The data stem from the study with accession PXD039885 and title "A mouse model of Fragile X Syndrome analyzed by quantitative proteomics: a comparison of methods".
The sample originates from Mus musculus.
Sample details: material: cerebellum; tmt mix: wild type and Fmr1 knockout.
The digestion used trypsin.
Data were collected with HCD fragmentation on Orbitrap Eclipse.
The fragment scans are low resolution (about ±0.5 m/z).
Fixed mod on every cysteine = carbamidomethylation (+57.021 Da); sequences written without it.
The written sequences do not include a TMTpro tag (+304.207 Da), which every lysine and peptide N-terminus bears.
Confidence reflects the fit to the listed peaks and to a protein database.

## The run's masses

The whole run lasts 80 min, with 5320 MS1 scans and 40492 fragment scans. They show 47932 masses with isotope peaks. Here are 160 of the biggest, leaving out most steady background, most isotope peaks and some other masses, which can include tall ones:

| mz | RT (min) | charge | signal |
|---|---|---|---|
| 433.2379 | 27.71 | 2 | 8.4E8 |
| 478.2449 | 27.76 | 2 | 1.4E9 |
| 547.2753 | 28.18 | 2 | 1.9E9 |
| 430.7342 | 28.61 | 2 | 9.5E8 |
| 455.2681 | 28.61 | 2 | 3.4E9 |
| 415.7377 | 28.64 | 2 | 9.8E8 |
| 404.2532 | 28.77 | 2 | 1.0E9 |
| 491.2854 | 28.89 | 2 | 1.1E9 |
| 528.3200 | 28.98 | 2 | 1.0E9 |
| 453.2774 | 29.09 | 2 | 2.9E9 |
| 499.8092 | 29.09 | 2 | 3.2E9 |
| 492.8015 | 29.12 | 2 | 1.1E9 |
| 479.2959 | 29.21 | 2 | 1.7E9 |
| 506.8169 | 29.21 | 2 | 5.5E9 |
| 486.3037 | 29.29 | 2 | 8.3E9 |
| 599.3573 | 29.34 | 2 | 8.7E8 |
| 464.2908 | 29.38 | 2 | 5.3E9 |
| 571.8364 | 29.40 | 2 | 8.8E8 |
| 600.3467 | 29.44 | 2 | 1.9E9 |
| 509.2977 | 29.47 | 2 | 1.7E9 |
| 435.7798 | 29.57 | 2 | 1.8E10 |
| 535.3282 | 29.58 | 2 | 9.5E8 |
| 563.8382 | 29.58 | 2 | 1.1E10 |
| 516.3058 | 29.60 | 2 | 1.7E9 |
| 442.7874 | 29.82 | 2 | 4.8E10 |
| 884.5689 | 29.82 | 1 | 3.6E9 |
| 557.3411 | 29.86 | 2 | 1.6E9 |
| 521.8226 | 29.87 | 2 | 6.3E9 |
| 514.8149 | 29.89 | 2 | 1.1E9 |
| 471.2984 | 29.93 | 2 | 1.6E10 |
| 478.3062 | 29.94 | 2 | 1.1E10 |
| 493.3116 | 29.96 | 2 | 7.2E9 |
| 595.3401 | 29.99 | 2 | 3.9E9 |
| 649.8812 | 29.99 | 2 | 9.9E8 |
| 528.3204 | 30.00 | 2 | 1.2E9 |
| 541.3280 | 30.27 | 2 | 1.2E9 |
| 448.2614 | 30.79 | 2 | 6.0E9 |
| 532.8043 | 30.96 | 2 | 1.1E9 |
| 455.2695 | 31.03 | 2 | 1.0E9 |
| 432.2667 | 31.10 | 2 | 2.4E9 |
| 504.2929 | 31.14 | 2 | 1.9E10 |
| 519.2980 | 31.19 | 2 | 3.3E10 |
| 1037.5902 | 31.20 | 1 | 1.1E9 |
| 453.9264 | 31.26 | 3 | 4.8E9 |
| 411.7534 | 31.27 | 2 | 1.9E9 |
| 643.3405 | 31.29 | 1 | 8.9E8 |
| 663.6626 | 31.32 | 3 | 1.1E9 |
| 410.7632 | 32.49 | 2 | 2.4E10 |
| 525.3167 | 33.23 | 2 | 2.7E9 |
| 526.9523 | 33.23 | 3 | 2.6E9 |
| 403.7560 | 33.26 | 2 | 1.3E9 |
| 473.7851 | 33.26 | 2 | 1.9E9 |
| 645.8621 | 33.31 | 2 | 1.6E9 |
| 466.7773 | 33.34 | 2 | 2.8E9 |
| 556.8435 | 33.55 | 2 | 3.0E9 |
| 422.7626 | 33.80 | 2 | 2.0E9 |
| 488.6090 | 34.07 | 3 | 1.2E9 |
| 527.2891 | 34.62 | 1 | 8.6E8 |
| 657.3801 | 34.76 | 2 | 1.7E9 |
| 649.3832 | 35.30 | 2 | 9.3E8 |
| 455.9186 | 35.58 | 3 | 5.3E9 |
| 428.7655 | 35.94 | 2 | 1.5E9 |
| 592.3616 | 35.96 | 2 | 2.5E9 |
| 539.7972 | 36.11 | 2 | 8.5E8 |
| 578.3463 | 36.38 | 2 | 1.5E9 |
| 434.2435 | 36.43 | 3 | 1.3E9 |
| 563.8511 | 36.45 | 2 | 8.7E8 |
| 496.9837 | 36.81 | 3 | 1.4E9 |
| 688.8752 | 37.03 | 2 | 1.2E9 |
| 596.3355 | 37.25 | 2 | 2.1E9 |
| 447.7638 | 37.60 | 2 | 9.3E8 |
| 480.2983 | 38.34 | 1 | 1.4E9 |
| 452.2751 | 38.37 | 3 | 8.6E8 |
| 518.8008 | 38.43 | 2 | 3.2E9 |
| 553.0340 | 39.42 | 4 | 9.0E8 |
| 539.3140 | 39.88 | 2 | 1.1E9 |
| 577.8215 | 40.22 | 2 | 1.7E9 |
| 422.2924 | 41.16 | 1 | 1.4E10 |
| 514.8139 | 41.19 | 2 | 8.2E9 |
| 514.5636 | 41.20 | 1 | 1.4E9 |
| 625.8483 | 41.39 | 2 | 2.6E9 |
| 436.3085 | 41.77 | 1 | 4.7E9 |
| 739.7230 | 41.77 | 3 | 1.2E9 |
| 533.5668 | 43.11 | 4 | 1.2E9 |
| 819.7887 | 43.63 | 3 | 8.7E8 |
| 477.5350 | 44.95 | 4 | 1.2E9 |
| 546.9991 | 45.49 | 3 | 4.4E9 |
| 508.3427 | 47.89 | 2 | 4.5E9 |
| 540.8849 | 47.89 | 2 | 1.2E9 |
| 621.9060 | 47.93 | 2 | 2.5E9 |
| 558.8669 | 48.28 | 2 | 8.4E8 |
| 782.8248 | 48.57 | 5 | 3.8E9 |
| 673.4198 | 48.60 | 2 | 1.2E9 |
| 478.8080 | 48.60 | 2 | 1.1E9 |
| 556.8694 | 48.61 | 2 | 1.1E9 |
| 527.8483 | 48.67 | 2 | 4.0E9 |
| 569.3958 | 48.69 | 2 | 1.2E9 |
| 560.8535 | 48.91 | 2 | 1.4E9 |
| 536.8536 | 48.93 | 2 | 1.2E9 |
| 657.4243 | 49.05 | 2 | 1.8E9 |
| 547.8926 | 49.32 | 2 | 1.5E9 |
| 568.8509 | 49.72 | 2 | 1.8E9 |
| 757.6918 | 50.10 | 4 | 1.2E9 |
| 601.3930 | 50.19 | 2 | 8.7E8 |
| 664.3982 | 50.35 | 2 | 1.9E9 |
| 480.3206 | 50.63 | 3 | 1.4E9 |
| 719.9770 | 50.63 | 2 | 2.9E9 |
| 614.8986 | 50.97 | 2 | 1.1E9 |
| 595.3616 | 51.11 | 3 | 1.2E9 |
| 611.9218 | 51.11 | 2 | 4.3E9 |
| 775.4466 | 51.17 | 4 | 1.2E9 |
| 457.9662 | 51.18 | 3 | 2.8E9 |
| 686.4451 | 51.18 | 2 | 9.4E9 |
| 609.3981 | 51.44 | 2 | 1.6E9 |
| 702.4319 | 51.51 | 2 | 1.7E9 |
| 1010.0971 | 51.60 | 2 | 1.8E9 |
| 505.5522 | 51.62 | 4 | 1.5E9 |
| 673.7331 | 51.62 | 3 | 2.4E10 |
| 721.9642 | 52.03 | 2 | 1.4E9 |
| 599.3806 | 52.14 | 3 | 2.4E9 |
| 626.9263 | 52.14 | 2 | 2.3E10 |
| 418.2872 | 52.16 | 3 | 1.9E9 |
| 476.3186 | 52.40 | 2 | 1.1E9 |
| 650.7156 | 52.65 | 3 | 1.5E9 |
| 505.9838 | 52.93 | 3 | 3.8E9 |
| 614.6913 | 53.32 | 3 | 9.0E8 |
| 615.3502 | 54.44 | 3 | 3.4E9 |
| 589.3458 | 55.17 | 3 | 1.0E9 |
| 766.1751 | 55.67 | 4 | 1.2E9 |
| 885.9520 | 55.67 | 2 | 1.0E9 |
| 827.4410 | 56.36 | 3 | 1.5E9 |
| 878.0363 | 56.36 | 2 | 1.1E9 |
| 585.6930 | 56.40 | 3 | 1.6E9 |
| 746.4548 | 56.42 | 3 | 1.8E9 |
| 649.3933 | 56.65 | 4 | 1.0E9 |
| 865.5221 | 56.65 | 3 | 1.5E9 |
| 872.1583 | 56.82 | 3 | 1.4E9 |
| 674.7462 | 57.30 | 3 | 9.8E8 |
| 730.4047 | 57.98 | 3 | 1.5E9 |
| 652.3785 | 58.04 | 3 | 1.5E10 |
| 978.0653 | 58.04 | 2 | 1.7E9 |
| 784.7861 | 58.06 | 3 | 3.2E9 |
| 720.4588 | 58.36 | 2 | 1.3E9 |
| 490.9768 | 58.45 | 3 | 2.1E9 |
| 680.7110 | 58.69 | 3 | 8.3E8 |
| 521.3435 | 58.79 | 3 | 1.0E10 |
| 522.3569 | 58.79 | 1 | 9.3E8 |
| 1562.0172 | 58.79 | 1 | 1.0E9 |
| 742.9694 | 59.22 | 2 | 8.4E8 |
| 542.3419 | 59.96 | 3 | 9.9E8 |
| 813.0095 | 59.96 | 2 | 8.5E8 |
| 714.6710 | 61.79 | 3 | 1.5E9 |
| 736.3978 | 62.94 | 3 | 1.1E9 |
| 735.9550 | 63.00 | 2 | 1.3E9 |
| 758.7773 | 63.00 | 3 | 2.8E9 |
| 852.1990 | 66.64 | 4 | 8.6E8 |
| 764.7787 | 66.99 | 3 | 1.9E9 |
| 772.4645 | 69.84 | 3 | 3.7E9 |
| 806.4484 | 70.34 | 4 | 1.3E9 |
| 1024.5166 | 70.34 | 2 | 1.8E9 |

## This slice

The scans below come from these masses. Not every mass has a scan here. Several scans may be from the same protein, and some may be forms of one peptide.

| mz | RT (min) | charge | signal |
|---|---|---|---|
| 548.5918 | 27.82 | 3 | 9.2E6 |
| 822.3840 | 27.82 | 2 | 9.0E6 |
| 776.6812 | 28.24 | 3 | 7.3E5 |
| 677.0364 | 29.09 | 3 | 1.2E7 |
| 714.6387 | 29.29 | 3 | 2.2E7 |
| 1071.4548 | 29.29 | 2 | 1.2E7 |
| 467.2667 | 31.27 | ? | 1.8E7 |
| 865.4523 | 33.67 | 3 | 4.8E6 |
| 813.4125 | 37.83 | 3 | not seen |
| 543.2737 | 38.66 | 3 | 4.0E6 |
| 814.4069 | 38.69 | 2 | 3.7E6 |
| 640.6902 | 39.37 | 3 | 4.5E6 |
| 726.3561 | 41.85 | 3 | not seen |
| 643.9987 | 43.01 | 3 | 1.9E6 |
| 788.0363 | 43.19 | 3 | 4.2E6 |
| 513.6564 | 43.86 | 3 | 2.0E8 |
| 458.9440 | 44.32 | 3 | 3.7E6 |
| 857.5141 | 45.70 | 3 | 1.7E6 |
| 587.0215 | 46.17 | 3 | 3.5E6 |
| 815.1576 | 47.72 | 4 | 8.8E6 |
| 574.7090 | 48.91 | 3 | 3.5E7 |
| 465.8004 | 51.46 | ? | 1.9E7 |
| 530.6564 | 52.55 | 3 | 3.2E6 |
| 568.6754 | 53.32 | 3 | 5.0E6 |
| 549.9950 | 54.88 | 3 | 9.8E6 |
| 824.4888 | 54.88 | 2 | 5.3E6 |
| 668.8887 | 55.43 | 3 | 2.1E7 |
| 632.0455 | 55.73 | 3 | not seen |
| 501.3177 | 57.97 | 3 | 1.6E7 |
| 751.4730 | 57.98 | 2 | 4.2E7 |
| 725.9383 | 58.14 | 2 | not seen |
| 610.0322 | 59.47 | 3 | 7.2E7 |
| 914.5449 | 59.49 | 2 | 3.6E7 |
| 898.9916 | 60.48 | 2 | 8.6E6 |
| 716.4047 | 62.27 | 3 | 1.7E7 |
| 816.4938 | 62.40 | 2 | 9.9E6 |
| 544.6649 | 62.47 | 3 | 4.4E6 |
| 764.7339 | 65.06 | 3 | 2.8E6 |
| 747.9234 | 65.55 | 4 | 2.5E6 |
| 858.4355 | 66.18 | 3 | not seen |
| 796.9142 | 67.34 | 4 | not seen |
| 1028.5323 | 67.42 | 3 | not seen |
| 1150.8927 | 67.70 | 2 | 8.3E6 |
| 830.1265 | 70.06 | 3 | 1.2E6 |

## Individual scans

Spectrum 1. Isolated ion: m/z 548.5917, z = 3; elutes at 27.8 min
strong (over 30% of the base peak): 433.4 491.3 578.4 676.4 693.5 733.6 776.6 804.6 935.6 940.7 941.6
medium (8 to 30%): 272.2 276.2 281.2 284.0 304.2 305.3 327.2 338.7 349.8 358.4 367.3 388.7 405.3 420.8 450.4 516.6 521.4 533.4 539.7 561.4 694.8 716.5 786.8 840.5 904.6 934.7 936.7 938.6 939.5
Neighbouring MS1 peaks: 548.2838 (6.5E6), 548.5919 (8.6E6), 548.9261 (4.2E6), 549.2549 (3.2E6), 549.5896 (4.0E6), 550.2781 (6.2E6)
Candidate sequences:
- QQDGAM(ox)DSSQTR	99%
From: Calcium-transporting ATPase (Atp2b3, Q0VF55)
Fragment ions:
mz,ion
276.2,y2
405.3,a1
420.8,y7++
433.4,b1
491.3,y4
533.4,a2 or y10-H2O++
561.4,b2 or y5-NH3
578.4,y5
676.4,b3
693.5,y6
716.5,b4-NH3
733.6,b4
804.6,b5
840.5,y7

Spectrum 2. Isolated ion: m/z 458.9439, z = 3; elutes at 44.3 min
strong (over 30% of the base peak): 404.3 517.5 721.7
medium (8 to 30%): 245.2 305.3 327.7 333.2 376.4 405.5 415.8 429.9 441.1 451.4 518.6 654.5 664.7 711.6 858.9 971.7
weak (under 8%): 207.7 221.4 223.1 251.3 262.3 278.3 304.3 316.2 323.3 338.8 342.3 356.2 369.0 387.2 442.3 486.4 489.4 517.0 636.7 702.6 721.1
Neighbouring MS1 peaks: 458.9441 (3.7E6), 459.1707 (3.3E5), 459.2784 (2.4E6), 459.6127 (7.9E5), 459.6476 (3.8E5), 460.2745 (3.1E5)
Candidate sequences:
- VIFGHLAASR	99%
From: Ubiquitin carboxyl-terminal hydrolase 9X (Usp9x, P70398)
Fragment ions:
mz,ion
245.2,y2-NH3
262.3,y2
316.2,y3-NH3
327.7,y6++
333.2,y3 or b3++
356.2,y7++
376.4,a1
404.3,y4 or b1
429.9,y8++ or b5++
489.4,a2
517.5,y5 or b2
654.5,y6
664.7,b3
711.6,y7
721.7,b4
971.7,y9 or b6

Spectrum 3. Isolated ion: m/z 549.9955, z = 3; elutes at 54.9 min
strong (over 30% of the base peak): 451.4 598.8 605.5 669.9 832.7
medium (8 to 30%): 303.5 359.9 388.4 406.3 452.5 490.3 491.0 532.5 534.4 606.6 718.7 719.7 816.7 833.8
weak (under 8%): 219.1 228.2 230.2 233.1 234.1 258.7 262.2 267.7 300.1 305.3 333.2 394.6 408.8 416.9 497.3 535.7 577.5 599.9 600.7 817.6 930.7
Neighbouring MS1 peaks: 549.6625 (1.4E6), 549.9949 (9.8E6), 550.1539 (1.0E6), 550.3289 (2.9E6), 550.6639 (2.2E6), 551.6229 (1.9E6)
Candidate sequences:
- TQALNFAFK	99%
From: ADP/ATP translocase 1 (Slc25a4, P48962) (or a close relative)
Fragment ions:
mz,ion
300.1,y2++
303.5,b3++
359.9,b4++
406.3,b1
408.8,y4++
416.9,b5++
451.4,y1
452.5,y1 isotope
490.3,b6++
534.4,b2
577.5,a3
598.8,y2
599.9,y2 isotope
605.5,b3
606.6,b3 isotope
669.9,y3
718.7,b4
719.7,b4 isotope
816.7,y4
817.6,y4 isotope
832.7,b5
833.8,b5 isotope
930.7,y5

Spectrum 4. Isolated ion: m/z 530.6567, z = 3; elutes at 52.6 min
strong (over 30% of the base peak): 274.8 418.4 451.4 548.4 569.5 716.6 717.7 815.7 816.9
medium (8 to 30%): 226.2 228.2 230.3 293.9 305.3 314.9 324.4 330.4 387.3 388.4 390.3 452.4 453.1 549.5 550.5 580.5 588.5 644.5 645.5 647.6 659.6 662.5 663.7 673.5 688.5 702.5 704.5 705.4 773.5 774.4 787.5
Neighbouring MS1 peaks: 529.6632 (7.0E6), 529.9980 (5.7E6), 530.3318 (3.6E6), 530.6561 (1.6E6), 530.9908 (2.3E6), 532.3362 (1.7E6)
Candidate sequences:
- TYFVINPK	99%
From: Adenylate cyclase type 2 (Adcy2, Q80TL1)
Fragment ions:
mz,ion
274.8,y2++
388.4,y4++
451.4,y1
452.4,y1 isotope
548.4,y2
549.5,y2 isotope
569.5,b2
644.5,y3-H2O
645.5,y3-NH3
662.5,y3
688.5,a3
716.6,b3
717.7,b3 isotope
815.7,b4
816.9,b4 isotope

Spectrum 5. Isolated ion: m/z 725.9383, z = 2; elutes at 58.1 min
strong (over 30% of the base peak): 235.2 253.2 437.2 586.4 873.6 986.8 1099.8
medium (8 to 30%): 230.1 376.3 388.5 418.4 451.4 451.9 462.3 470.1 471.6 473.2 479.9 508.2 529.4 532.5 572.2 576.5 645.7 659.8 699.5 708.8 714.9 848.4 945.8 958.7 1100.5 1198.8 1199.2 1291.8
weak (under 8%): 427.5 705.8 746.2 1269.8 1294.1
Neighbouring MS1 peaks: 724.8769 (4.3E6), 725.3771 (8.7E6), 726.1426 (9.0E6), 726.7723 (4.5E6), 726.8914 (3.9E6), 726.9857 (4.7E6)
Candidate sequences: no reliable match

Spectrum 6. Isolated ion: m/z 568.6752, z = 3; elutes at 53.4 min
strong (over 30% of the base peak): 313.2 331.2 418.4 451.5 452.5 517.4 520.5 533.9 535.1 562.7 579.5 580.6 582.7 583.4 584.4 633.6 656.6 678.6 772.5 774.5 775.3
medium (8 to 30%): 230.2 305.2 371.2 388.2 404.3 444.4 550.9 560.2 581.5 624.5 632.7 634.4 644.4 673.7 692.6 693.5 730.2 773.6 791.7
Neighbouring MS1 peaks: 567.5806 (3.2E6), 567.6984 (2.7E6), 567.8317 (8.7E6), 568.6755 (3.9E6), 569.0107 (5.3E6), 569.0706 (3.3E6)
Candidate sequences:
- LPYLVELSPGRR	90%
From: Afadin (Afdn, Q9QZQ1)
Fragment ions:
mz,ion
331.2,y2
371.2,y3-NH3
388.2,y3
418.4,b1
562.7,prec-H2O+++
678.6,b3
791.7,b4

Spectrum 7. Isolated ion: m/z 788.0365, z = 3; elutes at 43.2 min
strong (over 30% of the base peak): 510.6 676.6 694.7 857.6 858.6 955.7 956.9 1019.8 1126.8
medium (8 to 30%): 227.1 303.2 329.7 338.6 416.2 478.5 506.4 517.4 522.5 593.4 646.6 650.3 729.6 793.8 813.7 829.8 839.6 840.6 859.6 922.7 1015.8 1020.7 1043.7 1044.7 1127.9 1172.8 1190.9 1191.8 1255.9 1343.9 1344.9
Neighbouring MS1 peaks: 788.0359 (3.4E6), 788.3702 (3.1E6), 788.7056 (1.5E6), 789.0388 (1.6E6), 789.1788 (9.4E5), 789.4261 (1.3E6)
Candidate sequences:
- NSSTYWEGNPEM(ox)ETLQR	99%
From: Threonine--tRNA ligase 2, cytoplasmic (Tars3, Q8BLY2)
Fragment ions:
mz,ion
303.2,y2
478.5,a2
506.4,b2
510.6,y8++
517.4,y4
522.5,b6++
593.4,b3
646.6,y5
676.6,b4-H2O
694.7,b4
793.8,y6
829.8,a5
839.6,b5-H2O
840.6,b5-H2O isotope
857.6,b5
858.6,b5 isotope
922.7,y7
1015.8,a6
1019.8,y8
1020.7,y8 isotope
1043.7,b6
1044.7,b6 isotope
1172.8,b7
1190.9,y10
1191.8,y10 isotope
1343.9,b9
1344.9,b9 isotope

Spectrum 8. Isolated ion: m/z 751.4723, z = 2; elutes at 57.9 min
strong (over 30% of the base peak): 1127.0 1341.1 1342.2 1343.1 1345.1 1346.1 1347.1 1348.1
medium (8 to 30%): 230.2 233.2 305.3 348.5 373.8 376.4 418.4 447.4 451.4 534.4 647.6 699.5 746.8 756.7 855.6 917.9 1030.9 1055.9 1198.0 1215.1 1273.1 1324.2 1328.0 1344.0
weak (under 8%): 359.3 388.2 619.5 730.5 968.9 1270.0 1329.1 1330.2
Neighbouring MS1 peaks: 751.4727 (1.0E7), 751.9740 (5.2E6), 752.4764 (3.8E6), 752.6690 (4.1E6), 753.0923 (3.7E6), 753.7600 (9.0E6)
Candidate sequences:
- AASLVGGGLIALR	99%
From: Synaptic vesicle glycoprotein 2B (Sv2b, Q8BG39)
Fragment ions:
mz,ion
348.5,a1
359.3,y3
376.4,b1
447.4,b2
534.4,b3
619.5,a4
647.6,b4
699.5,y7
746.8,b5
756.7,y8
855.6,y9
917.9,b8
968.9,y10
1030.9,b9
1055.9,y11
1127.0,y12
1215.1,b11
1328.0,b12
1329.1,b12 isotope

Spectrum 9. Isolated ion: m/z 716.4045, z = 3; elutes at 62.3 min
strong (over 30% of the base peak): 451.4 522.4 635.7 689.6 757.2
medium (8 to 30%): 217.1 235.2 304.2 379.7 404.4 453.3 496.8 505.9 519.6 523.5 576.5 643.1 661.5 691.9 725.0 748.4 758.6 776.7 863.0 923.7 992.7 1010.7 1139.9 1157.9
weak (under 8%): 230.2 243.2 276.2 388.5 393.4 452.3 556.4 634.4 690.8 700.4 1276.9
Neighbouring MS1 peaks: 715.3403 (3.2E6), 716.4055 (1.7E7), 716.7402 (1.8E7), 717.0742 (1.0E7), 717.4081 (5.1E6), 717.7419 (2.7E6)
Candidate sequences:
- VDGISM(ox)SFQNLLAK	99%
From: AP-3 complex subunit delta-1 (Ap3d1, O54774)
Fragment ions:
mz,ion
404.4,b1
451.4,y1
452.3,y1 isotope
505.9,b7++
519.6,b2
522.4,y2
523.5,y2 isotope
576.5,b3
634.4,b9-H2O++
635.7,y3
689.6,b4
700.4,b10++
757.2,b11++
758.6,b5-H2O
776.7,b5
863.0,y5
923.7,b6
992.7,b7-H2O
1010.7,b7
1139.9,b8-H2O
1157.9,b8

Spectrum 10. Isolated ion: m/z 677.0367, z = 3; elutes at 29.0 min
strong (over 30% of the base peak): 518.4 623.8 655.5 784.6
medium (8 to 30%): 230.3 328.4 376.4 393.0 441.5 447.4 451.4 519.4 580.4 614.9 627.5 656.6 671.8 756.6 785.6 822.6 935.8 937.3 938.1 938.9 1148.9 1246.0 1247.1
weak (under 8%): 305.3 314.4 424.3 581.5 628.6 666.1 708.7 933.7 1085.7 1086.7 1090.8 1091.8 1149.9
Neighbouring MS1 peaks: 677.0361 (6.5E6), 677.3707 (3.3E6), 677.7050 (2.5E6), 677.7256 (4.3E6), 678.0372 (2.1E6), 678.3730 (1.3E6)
Candidate sequences:
- AAAHEPPTQNQEK	99%
From: Threonine--tRNA ligase 2, cytoplasmic (Tars3, Q8BLY2)
Fragment ions:
mz,ion
328.4,b4++
376.4,b1
393.0,b5++
441.5,b6++
447.4,b2
451.4,y1
518.4,b3
519.4,b3 isotope
580.4,y2
581.5,y2 isotope
623.8,y8++
627.5,a4
655.5,b4
656.6,b4 isotope
708.7,y3
756.6,y10++
784.6,b5
785.6,b5 isotope
822.6,y4
933.7,y5-NH3
1148.9,y7
1149.9,y7 isotope

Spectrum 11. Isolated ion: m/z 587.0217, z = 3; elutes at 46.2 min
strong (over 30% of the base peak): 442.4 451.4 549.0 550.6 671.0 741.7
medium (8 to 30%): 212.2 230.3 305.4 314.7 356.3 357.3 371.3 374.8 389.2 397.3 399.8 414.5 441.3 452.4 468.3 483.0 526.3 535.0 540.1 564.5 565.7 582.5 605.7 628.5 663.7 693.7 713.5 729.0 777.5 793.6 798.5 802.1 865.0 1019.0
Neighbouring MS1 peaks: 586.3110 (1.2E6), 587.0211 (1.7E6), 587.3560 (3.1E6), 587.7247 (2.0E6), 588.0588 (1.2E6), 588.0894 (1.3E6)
Candidate sequences:
- HWLGPSNLVK	99%
From: Testican-1 (Spock1, Q62288)
Fragment ions:
mz,ion
399.8,b4++
414.5,a1
442.4,b1
451.4,y1
452.4,y1 isotope
483.0,b6-H2O++
540.1,b7-H2O++
549.0,b7++
550.6,y2
605.7,b8++
628.5,b2
663.7,y3
713.5,a3
741.7,b3
777.5,y4
798.5,b4
1019.0,y7

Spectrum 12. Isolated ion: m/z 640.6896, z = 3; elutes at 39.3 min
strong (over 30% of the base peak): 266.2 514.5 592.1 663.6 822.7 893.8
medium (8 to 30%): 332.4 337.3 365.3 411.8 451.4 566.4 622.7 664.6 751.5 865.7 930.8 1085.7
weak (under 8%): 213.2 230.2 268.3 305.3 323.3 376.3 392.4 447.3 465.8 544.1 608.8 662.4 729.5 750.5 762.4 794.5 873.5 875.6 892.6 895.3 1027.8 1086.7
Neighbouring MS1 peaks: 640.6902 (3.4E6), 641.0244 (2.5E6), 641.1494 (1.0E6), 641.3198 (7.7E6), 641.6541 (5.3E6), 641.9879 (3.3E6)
Candidate sequences:
- STEEAAPPAVPDK	99%
From: Nuclear pore complex protein Nup214 (Nup214, Q80U93)
Fragment ions:
mz,ion
332.4,y3++
392.4,b1
411.8,b5++
447.3,b6++
451.4,y1
465.8,y6++
514.5,y7++
566.4,y2
622.7,b3
663.6,y3
664.6,y3 isotope
751.5,b4
822.7,b5
875.6,b6-H2O
893.8,b6
930.8,y6
1027.8,y7

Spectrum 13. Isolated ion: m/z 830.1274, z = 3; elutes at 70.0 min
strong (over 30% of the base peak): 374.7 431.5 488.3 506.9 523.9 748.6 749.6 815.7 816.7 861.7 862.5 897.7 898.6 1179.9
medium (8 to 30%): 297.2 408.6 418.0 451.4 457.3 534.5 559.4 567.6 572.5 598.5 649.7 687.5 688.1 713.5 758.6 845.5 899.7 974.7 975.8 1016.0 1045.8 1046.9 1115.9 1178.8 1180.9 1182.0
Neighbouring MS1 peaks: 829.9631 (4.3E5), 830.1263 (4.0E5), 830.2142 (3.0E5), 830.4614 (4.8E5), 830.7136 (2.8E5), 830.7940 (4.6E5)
Candidate sequences:
- SQVEILASQLTGLMDM(ox)K	95%
From: Sortilin-related receptor (Sorl1, O88307)
Fragment ions:
mz,ion
431.5,b5++
451.4,y1
598.5,y2
687.5,b10++
713.5,y3
748.6,b4
749.6,b4 isotope
861.7,b5
974.7,b6
975.8,b6 isotope
1045.8,b7

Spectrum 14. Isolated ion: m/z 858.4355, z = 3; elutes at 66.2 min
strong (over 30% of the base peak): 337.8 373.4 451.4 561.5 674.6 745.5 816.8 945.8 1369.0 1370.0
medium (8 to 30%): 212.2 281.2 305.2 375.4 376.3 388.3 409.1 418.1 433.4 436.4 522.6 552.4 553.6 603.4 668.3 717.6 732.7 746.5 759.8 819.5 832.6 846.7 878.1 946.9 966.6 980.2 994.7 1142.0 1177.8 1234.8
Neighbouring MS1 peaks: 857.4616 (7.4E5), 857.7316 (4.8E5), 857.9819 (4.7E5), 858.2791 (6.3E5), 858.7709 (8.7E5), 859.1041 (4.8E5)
Candidate sequences:
- QQLAAEPVPTGFFNM(ox)WGFGR	99%
From: WD repeat-containing protein 41 (Wdr41, Q3UDP0)
Fragment ions:
mz,ion
337.8,b3++
373.4,b4++
409.1,b5++
433.4,b1
436.4,y4
561.5,b2
668.3,y11++
674.6,b3
745.5,b4
746.5,b4 isotope
816.8,b5
945.8,b6
946.9,b6 isotope
1142.0,b8
1177.8,y9
1234.8,y10

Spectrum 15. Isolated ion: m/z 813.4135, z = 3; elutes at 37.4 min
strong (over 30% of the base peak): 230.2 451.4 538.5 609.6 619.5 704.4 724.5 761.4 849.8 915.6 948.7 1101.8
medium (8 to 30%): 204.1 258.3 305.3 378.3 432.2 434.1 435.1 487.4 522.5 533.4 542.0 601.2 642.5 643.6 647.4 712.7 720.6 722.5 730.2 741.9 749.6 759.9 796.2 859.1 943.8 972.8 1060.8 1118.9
Candidate sequences:
- GGGGGGGGPGGEQETQELASK	90%
From: Transcriptional regulator protein Pur-beta (Purb, O35295)
Fragment ions:
mz,ion
305.3,y3++
451.4,y1
533.4,b4
538.5,y2
609.6,y3
647.4,b6
704.4,b7
722.5,y4
761.4,b8
859.1,b17++ or y14-H2O++
915.6,b10 or b18++
1101.8,b12

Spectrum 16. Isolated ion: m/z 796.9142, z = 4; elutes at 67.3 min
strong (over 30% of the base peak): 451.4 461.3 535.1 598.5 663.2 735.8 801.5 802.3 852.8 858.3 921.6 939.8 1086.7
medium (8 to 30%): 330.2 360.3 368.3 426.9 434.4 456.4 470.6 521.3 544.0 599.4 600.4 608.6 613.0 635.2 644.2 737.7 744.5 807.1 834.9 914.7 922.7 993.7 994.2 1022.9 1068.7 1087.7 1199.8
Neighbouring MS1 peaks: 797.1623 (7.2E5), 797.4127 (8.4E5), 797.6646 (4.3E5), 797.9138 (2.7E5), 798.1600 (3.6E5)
Candidate sequences:
- ESSEDSFLSAIINYTNSSTVHFK	99%
From: Afadin (Afdn, Q9QZQ1)
Fragment ions:
mz,ion
451.4,y1
470.6,b6++
535.1,y11+++
598.5,y2
599.4,y2 isotope
608.6,b3
644.2,b9++
735.8,y3
737.7,b4
801.5,y11++
834.9,y4
852.8,b5
858.3,y12++
914.7,y13++
921.6,b6-H2O
922.7,b6-H2O isotope
939.8,b6
993.7,y15++
1022.9,y6
1068.7,b7-H2O
1086.7,b7
1087.7,b7 isotope
1199.8,b8

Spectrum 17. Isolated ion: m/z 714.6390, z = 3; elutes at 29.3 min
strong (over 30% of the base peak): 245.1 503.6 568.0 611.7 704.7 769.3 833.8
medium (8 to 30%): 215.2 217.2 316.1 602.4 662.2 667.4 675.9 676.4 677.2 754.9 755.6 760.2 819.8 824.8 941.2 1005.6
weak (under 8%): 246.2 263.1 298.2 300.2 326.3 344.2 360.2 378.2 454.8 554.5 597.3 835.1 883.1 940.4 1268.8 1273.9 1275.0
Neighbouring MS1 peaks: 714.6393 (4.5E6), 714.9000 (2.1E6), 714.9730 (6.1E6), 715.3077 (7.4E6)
Candidate sequences:
- RGGGSGGGDESEGEEVDED	99%
From: Transcriptional regulator protein Pur-beta (Purb, O35295)
Fragment ions:
mz,ion
245.1,y2-H2O
263.1,y2
378.2,y3
503.6,b9++
568.0,b10++
602.4,b11-H2O++
611.7,b11++
675.9,b12++
704.7,b13++
760.2,b14-H2O++ or b14-NH3++
769.3,b14++
824.8,b15-H2O++ or b15-NH3++
833.8,b15++
883.1,b16++
940.4,b17++
1005.6,b9

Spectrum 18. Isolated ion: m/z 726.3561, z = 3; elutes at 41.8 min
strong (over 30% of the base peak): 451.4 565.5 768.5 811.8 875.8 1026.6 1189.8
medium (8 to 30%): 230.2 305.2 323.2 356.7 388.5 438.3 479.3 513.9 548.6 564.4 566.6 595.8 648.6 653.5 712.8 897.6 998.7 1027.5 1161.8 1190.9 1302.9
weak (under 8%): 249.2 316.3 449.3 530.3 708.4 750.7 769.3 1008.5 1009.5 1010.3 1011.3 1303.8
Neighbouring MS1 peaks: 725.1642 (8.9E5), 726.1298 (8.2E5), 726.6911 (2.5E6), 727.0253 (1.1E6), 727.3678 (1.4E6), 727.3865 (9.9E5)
Candidate sequences:
- SSSSDEEYIYM(ox)NK	99%
From: Actin filament-associated protein 1-like 2 (Afap1l2, Q5DTU0)
Fragment ions:
mz,ion
356.7,y3++
438.3,y4++
449.3,b6++
451.4,y1
479.3,b2
513.9,b7++
548.6,y2-NH3 or b3-H2O
565.5,y2
595.8,b8++
653.5,b4
712.8,y3
768.5,b5
769.3,b5 isotope
875.8,y4
897.6,b6
1008.5,b7-H2O
1009.5,b7-H2O isotope
1026.6,b7
1027.5,b7 isotope
1189.8,b8
1190.9,b8 isotope
1302.9,b9
1303.8,b9 isotope

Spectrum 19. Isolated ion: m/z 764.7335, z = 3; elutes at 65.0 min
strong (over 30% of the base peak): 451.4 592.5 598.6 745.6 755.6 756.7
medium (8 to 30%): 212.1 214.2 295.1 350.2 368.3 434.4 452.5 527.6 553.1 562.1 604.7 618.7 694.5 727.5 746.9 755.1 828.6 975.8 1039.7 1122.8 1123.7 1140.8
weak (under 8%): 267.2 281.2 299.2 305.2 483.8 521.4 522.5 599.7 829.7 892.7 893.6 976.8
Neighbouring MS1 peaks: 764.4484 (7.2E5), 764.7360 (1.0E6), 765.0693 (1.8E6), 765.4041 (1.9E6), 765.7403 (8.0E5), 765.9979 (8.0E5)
Candidate sequences:
- ESAYPNSSLFM(ox)FFK	99%
From: Tetratricopeptide repeat protein 39C (Ttc39c, Q8VE09)
Fragment ions:
mz,ion
434.4,b1
451.4,y1
452.5,y1 isotope
483.8,b6++
521.4,b2
527.6,b7++
562.1,b8-H2O++
592.5,b3
598.6,y2
599.7,y2 isotope
618.7,b9-H2O++
727.5,a4 or y3-H2O
745.6,y3
755.6,b4
756.7,b4 isotope
892.7,y4
1039.7,y5
1140.8,b8

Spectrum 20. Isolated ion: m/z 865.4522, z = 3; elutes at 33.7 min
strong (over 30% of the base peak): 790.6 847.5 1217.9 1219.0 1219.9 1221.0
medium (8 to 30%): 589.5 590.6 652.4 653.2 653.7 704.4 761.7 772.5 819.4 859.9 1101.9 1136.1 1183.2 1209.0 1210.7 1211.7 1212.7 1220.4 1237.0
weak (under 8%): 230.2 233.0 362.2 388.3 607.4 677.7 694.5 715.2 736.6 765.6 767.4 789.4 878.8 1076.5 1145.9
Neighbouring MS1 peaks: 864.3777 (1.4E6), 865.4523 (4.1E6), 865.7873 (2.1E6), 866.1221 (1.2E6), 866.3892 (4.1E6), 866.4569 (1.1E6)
Compared with scan 15, this peptide measures about 156.12 Da heavier. Shared peaks include scan 15's b7, b8 and b12. Moved by the same mass: scan 15's y2 to 694.5 (y3 here), y3 to 765.6 (y4 here), y4 to 878.8 (y5 here).
Candidate sequences:
- GGGGGGGGPGGEQETQELASKR	99%
From: Transcriptional regulator protein Pur-beta (Purb, O35295)
Fragment ions:
mz,ion
362.2,b1
589.5,y2-H2O
590.6,b5
677.7,y3-NH3
694.5,y3
704.4,b7
761.7,b8
765.6,y4
859.9,prec-H2O+++
878.8,y5
1101.9,b12
1136.1,y7
1210.7,b21++
1219.9,y8-NH3
1237.0,y8

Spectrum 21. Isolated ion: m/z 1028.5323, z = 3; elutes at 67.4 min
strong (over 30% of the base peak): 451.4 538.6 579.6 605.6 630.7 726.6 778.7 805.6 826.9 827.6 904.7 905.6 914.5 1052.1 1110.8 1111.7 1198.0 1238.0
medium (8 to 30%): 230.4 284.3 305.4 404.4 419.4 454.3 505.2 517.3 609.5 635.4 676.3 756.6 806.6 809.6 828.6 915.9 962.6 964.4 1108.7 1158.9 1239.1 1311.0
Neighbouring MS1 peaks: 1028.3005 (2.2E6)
Candidate sequences:
- NWAEVFGEGNM(ox)FAISPVSTFQK	99%
From: Ubiquitin carboxyl-terminal hydrolase 24 (Usp24, B1AY13)
Fragment ions:
mz,ion
419.4,b1
451.4,y1
579.6,y2
605.6,b2
676.3,b3
726.6,y3
778.7,b11++
805.6,b4
806.6,b4 isotope
809.6,y4-H2O
827.6,y4
828.6,y4 isotope
904.7,b5
905.6,b5 isotope
914.5,y5
1108.7,b7
1110.8,y7
1111.7,y7 isotope
1198.0,y8
1238.0,b8
1239.1,b8 isotope
1311.0,y9

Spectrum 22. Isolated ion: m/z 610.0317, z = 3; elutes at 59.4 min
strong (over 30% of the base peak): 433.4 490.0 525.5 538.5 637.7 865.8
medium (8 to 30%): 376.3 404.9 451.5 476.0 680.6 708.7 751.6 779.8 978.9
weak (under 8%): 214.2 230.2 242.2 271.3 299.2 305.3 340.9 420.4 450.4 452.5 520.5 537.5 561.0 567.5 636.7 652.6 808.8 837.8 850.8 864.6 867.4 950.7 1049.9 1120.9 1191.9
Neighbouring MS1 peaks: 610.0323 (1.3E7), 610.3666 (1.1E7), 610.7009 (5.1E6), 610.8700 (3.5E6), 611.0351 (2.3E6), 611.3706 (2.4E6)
Candidate sequences:
- DFLAGGIAAAVSK	99%
From: ADP/ATP translocase 1 (Slc25a4, P48962)
Fragment ions:
mz,ion
376.3,b4++
404.9,b5++
420.4,b1
433.4,b6++
451.5,y1
452.5,y1 isotope
490.0,b7++
525.5,b8++
538.5,y2
561.0,b9++
567.5,b2
637.7,y3
680.6,b3 or b12-H2O++
708.7,y4
751.6,b4
779.8,y5
808.8,b5
850.8,y6
865.8,b6
978.9,b7
1049.9,b8
1120.9,b9
1191.9,b10

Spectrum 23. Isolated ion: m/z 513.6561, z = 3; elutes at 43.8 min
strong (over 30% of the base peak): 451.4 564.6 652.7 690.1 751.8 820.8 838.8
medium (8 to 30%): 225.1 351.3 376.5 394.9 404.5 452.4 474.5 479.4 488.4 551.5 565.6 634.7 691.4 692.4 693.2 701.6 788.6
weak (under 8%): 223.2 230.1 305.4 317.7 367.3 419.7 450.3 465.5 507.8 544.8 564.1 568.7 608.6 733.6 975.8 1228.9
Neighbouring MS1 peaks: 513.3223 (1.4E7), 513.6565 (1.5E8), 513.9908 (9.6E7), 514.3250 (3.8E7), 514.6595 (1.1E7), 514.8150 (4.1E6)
Candidate sequences:
- VFTVSHIK	99%
From: Synaptic vesicle glycoprotein 2B (Sv2b, Q8BG39)
Fragment ions:
mz,ion
351.3,y3++
367.3,b4-H2O++
376.5,b4++ or a1
394.9,y4++
404.5,b1
451.4,y1
452.4,y1 isotope
479.4,b6-H2O++
488.4,b6++
507.8,prec-H2O+++
544.8,b7++
551.5,b2
564.6,y2
565.6,y2 isotope
568.7,y7++
634.7,b3-H2O
652.7,b3
701.6,y3
733.6,b4-H2O
751.8,b4
788.6,y4
838.8,b5
975.8,b6

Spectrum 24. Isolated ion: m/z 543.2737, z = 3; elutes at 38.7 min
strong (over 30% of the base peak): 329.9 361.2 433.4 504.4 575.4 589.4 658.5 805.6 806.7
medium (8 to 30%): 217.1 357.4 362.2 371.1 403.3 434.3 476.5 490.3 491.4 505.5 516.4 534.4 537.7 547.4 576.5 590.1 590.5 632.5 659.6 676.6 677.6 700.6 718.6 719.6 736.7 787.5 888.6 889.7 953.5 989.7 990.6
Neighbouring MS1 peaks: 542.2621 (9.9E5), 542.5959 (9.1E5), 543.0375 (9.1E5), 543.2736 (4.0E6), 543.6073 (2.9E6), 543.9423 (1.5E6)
Candidate sequences:
- QAATM(ox)SEVEWR	99%
From: Signal recognition particle subunit SRP68 (Srp68, Q8BMA6)
Fragment ions:
mz,ion
361.2,y2
362.2,y2 isotope
403.3,y6++ or b5-H2O++
433.4,b1
434.3,b1 isotope
476.5,a2 or y7++
490.3,y3
491.4,y3 isotope
504.4,b2
505.5,b2 isotope
537.7,prec-H2O+++
547.4,a3
575.4,b3
576.5,b3 isotope
589.4,y4
658.5,b4-H2O
659.6,b4-H2O isotope
676.6,b4
677.6,b4 isotope
718.6,y5 or b10-H2O++
805.6,y6
806.7,y6 isotope

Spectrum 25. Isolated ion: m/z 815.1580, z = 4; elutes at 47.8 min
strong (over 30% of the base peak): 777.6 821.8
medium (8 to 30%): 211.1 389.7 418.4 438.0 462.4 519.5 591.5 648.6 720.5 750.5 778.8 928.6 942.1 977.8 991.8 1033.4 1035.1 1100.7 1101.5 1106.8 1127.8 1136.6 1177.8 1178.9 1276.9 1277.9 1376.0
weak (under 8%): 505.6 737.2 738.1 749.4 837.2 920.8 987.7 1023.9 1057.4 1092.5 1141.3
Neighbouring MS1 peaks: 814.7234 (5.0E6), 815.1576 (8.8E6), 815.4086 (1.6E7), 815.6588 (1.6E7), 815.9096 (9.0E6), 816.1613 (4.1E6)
Candidate sequences:
- LTEEPLASDAANDNHVVAEGVTEESLSR	99%
From: Tetratricopeptide repeat protein 39C (Ttc39c, Q8VE09)
Fragment ions:
mz,ion
389.7,b4++
418.4,b1
438.0,b5++
462.4,y4
519.5,b2
591.5,y5
648.6,b3
720.5,y6
777.6,b4
778.8,b4 isotope
821.8,y7
920.8,y8
928.6,y17++
942.1,b15++
977.8,y9
987.7,b6
991.8,b16++
1057.4,y20++
1100.7,y21++
1106.8,y10
1127.8,b8-H2O or y22-NH3++
1141.3,b19++
1177.8,y11
1178.9,y11 isotope
1276.9,y12
1277.9,y12 isotope
1376.0,y13

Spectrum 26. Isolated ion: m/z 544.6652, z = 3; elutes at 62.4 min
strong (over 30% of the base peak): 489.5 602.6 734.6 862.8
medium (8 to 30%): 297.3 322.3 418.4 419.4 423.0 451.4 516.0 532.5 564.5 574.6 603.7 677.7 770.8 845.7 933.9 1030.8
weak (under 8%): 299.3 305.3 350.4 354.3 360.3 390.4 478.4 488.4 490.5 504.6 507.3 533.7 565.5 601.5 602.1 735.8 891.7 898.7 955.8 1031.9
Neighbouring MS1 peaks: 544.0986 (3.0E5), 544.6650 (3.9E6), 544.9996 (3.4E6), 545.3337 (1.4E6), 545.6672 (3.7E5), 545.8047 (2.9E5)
Candidate sequences:
- IALPAQGLIEFR	99%
From: Transcriptional regulator protein Pur-beta (Purb, O35295) (or a close relative)
Fragment ions:
mz,ion
305.3,y2-NH3
322.3,y2
390.4,a1
418.4,b1
423.0,y7-H2O++
451.4,y3
478.4,b7++
489.5,b2
490.5,b2 isotope
516.0,y9++
564.5,y4
565.5,y4 isotope
574.6,a3
602.6,b3
603.7,b3 isotope
677.7,y5
734.6,y6
735.8,y6 isotope
770.8,b5
845.7,y7-NH3
862.8,y7
898.7,b6
933.9,y8
955.8,b7
1030.8,y9
1031.9,y9 isotope

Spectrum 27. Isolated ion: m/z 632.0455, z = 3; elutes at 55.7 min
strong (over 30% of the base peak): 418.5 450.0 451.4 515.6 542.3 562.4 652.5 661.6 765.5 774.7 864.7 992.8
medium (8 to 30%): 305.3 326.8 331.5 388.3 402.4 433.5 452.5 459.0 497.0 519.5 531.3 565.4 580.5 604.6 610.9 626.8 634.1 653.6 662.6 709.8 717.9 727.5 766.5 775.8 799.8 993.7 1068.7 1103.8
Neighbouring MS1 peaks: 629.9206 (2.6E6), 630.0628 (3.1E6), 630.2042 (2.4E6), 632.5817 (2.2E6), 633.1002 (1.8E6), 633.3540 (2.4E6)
Candidate sequences:
- QEVLQQVLHLQVR	99%
From: Sterile alpha motif domain-containing protein 10 (Samd10, Q7TST3)
Fragment ions:
mz,ion
402.4,y3
433.5,b1
497.0,y8++
515.6,y4
562.4,b2
565.4,b7++
652.5,y5
653.6,y5 isotope
661.6,b3
662.6,b3 isotope
765.5,y6
766.5,y6 isotope
774.7,b4
775.8,b4 isotope
864.7,y7
992.8,y8
993.7,y8 isotope
1103.8,y9-NH3

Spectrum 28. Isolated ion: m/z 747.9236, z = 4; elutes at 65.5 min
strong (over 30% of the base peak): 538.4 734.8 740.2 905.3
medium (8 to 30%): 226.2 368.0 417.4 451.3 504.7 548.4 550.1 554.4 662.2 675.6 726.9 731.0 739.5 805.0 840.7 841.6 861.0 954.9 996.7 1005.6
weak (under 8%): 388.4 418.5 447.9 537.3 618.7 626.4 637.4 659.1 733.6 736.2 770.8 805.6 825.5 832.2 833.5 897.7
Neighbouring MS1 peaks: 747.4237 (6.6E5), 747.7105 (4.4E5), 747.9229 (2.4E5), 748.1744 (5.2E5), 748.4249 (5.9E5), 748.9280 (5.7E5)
Candidate sequences:
- LPLEHLVENQMAEVTFVPVSK	99%
From: Selenocysteine lyase (Scly, Q9JLI6)
Fragment ions:
mz,ion
226.2,y1++
368.0,y4++
417.4,y5++
447.9,b5++
451.3,y1
504.7,b6++
538.4,y2
618.7,b8++
637.4,y3
675.6,b9++
734.8,y4
739.5,b10++ or b4-H2O
805.0,b11++
833.5,y5
840.7,b12++
905.3,b13++
954.9,b14++

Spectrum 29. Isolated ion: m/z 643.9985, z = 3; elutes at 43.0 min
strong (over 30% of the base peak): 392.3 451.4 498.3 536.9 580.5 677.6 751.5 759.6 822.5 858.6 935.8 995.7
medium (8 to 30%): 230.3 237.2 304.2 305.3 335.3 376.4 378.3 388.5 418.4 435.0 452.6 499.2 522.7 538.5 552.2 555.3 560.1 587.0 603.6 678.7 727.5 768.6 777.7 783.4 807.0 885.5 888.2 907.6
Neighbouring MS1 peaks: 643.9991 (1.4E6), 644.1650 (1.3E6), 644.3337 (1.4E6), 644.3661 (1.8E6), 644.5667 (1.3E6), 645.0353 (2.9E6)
Candidate sequences:
- SDEDALHVGVGLEER	90%
From: Zinc finger protein 536 (Znf536, Q8K083)
Fragment ions:
mz,ion
304.2,y2
392.3,b1
498.3,y9++
536.9,b7++
555.3,y10++
603.6,y5
751.5,b4
759.6,y7
822.5,b5
858.6,y8
935.8,b6
995.7,y9

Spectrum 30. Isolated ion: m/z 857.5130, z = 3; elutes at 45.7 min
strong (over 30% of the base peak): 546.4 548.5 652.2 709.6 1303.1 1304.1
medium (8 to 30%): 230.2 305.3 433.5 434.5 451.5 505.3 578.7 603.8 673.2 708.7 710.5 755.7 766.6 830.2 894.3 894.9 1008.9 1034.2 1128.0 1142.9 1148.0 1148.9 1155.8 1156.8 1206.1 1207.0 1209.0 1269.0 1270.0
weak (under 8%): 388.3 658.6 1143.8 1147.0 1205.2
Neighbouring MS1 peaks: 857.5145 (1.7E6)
Candidate sequences:
- QIYGQNFIPPKQPK	99%
From: Calcium-transporting ATPase (Atp2b3, Q0VF55)
Fragment ions:
mz,ion
433.5,b1
434.5,b1 isotope
451.5,y1
546.4,b2
548.5,y2
578.7,b7++
603.8,y5++
652.2,y6++
658.6,y3-H2O
708.7,y7++
709.6,b3
710.5,b3 isotope
766.6,b4
894.9,b5 or y10-NH3++
1008.9,b6
1155.8,b7
1156.8,b7 isotope
1206.1,y5
1207.0,y5 isotope
1269.0,b8
1270.0,b8 isotope
1303.1,y6
1304.1,y6 isotope

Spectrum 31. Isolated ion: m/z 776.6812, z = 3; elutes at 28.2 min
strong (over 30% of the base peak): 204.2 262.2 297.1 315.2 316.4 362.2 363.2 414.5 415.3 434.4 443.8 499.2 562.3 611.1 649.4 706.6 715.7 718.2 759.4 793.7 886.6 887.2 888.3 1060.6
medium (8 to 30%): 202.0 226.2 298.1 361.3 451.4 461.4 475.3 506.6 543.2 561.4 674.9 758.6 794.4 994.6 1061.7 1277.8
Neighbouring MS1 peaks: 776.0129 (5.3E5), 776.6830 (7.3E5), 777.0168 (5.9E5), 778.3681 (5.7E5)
Candidate sequences:
- EQSGSSNGSESSPANENGER with an M+1 precursor	98%
From: Ubiquitin carboxyl-terminal hydrolase 24 (Usp24, B1AY13)
Fragment ions:
mz,ion
361.3,y3
434.4,b1
443.8,y8++
475.3,y4
562.3,b2
649.4,b3
706.6,b4
718.2,y6
793.7,b5
886.6,y8
994.6,b7
1060.6,y10
1061.7,y10 isotope

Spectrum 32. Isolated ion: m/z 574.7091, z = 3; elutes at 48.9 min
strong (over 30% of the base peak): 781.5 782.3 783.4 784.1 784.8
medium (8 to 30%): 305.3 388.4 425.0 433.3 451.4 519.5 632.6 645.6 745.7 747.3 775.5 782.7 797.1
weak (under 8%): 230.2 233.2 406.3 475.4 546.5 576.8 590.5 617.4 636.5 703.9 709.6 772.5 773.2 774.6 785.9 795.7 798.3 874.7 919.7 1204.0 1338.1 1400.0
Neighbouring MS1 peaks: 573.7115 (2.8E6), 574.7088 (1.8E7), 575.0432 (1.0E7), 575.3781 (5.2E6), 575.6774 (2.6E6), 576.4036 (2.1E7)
Candidate sequences:
- TIILEQLRK	90%
From: Gamma-aminobutyric acid type B receptor subunit 2 (Gabbr2, Q80T41)
Fragment ions:
mz,ion
406.3,b1
425.0,y4++
433.3,y1-H2O
451.4,y1
519.5,b2
590.5,y2-NH3
632.6,b3
636.5,b8++
745.7,b4
874.7,b5
1204.0,y7

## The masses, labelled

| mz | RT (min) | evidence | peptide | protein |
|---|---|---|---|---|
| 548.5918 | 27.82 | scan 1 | QQDGAM(ox)DSSQTR | Atp2b3 |
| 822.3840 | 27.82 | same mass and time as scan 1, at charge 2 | QQDGAM(ox)DSSQTR | Atp2b3 |
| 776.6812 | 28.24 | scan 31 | EQSGSSNGSESSPANENGER with an M+1 precursor | Usp24 |
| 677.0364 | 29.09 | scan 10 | AAAHEPPTQNQEK | Tars3 |
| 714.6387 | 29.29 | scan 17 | RGGGSGGGDESEGEEVDED | Purb |
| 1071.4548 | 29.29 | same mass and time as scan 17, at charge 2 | RGGGSGGGDESEGEEVDED | Purb |
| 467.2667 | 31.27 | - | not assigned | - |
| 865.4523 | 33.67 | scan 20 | GGGGGGGGPGGEQETQELASKR | Purb |
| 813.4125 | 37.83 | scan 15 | GGGGGGGGPGGEQETQELASK | Purb |
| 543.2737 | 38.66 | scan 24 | QAATM(ox)SEVEWR | Srp68 |
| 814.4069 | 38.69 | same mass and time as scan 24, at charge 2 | QAATM(ox)SEVEWR | Srp68 |
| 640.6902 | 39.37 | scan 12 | STEEAAPPAVPDK | Nup214 |
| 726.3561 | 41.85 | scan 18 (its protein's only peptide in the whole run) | SSSSDEEYIYM(ox)NK | Afap1l2 (rests on one peptide) |
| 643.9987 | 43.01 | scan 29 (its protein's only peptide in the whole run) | SDEDALHVGVGLEER | Znf536 (rests on one peptide) |
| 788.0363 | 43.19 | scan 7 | NSSTYWEGNPEM(ox)ETLQR | Tars3 |
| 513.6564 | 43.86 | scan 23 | VFTVSHIK | Sv2b |
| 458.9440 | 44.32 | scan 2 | VIFGHLAASR | Usp9x |
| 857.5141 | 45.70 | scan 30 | QIYGQNFIPPKQPK | Atp2b3 |
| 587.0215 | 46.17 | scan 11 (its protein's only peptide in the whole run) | HWLGPSNLVK | Spock1 (rests on one peptide) |
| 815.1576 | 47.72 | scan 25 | LTEEPLASDAANDNHVVAEGVTEESLSR | Ttc39c |
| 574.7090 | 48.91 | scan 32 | TIILEQLRK | Gabbr2 |
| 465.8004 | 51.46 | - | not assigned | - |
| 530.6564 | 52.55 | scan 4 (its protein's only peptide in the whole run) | TYFVINPK | Adcy2 (rests on one peptide) |
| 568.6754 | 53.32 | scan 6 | LPYLVELSPGRR | Afdn |
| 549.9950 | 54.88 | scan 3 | TQALNFAFK | Slc25a4 (or a close relative) |
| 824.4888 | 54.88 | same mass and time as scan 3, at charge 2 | TQALNFAFK | Slc25a4 (or a close relative) |
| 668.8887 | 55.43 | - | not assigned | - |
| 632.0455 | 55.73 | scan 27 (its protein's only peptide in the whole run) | QEVLQQVLHLQVR | Samd10 (rests on one peptide) |
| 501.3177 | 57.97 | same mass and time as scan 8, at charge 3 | AASLVGGGLIALR | Sv2b |
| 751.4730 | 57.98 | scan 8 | AASLVGGGLIALR | Sv2b |
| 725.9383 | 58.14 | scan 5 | not assigned | - |
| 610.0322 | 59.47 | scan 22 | DFLAGGIAAAVSK | Slc25a4 |
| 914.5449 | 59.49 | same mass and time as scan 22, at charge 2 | DFLAGGIAAAVSK | Slc25a4 |
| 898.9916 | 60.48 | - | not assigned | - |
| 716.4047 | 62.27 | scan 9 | VDGISM(ox)SFQNLLAK | Ap3d1 |
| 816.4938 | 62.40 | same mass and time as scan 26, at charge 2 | IALPAQGLIEFR | Purb (or a close relative) |
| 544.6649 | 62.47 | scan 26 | IALPAQGLIEFR | Purb (or a close relative) |
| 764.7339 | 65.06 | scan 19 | ESAYPNSSLFM(ox)FFK | Ttc39c |
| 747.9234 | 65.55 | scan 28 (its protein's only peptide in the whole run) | LPLEHLVENQMAEVTFVPVSK | Scly (rests on one peptide) |
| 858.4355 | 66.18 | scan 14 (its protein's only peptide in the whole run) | QQLAAEPVPTGFFNM(ox)WGFGR | Wdr41 (rests on one peptide) |
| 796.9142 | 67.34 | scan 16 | ESSEDSFLSAIINYTNSSTVHFK | Afdn |
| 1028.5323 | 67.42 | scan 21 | NWAEVFGEGNM(ox)FAISPVSTFQK | Usp24 |
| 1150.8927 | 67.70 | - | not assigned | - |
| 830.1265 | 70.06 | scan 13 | SQVEILASQLTGLMDM(ox)K | Sorl1 |

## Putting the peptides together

- Scans 1 and 30: 2 peptides of Calcium-transporting ATPase (Atp2b3, Q0VF55). These scans cover residues 83-96 and 308-319 of its 1220 residues.
- Scans 3 and 22: 2 peptides of ADP/ATP translocase 1 (Slc25a4, P48962). These scans cover residues 11-23 and 84-92 of its 298 residues. 1 of the peptides could also come from a close relative.
- Scans 6 and 16: 2 peptides of Afadin (Afdn, Q9QZQ1). These scans cover residues 384-395 and 609-631 of its 1820 residues.
- Scans 7 and 10: 2 peptides of Threonine--tRNA ligase 2, cytoplasmic (Tars3, Q8BLY2). These scans cover residues 86-98 and 347-363 of its 790 residues.
- Scans 8 and 23: 2 peptides of Synaptic vesicle glycoprotein 2B (Sv2b, Q8BG39). These scans cover residues 334-341 and 661-673 of its 683 residues.
- Scans 15, 17, 20 and 26: 4 peptides of Transcriptional regulator protein Pur-beta (Purb, O35295). These scans cover residues 29-50, 184-195 and 306-324 of its 324 residues. 1 of the peptides could also come from a close relative.
- Scans 19 and 25: 2 peptides of Tetratricopeptide repeat protein 39C (Ttc39c, Q8VE09). These scans cover residues 184-211 and 305-318 of its 580 residues.
- Scans 21 and 31: 2 peptides of Ubiquitin carboxyl-terminal hydrolase 24 (Usp24, B1AY13). These scans cover residues 251-272 and 2574-2593 of its 2617 residues.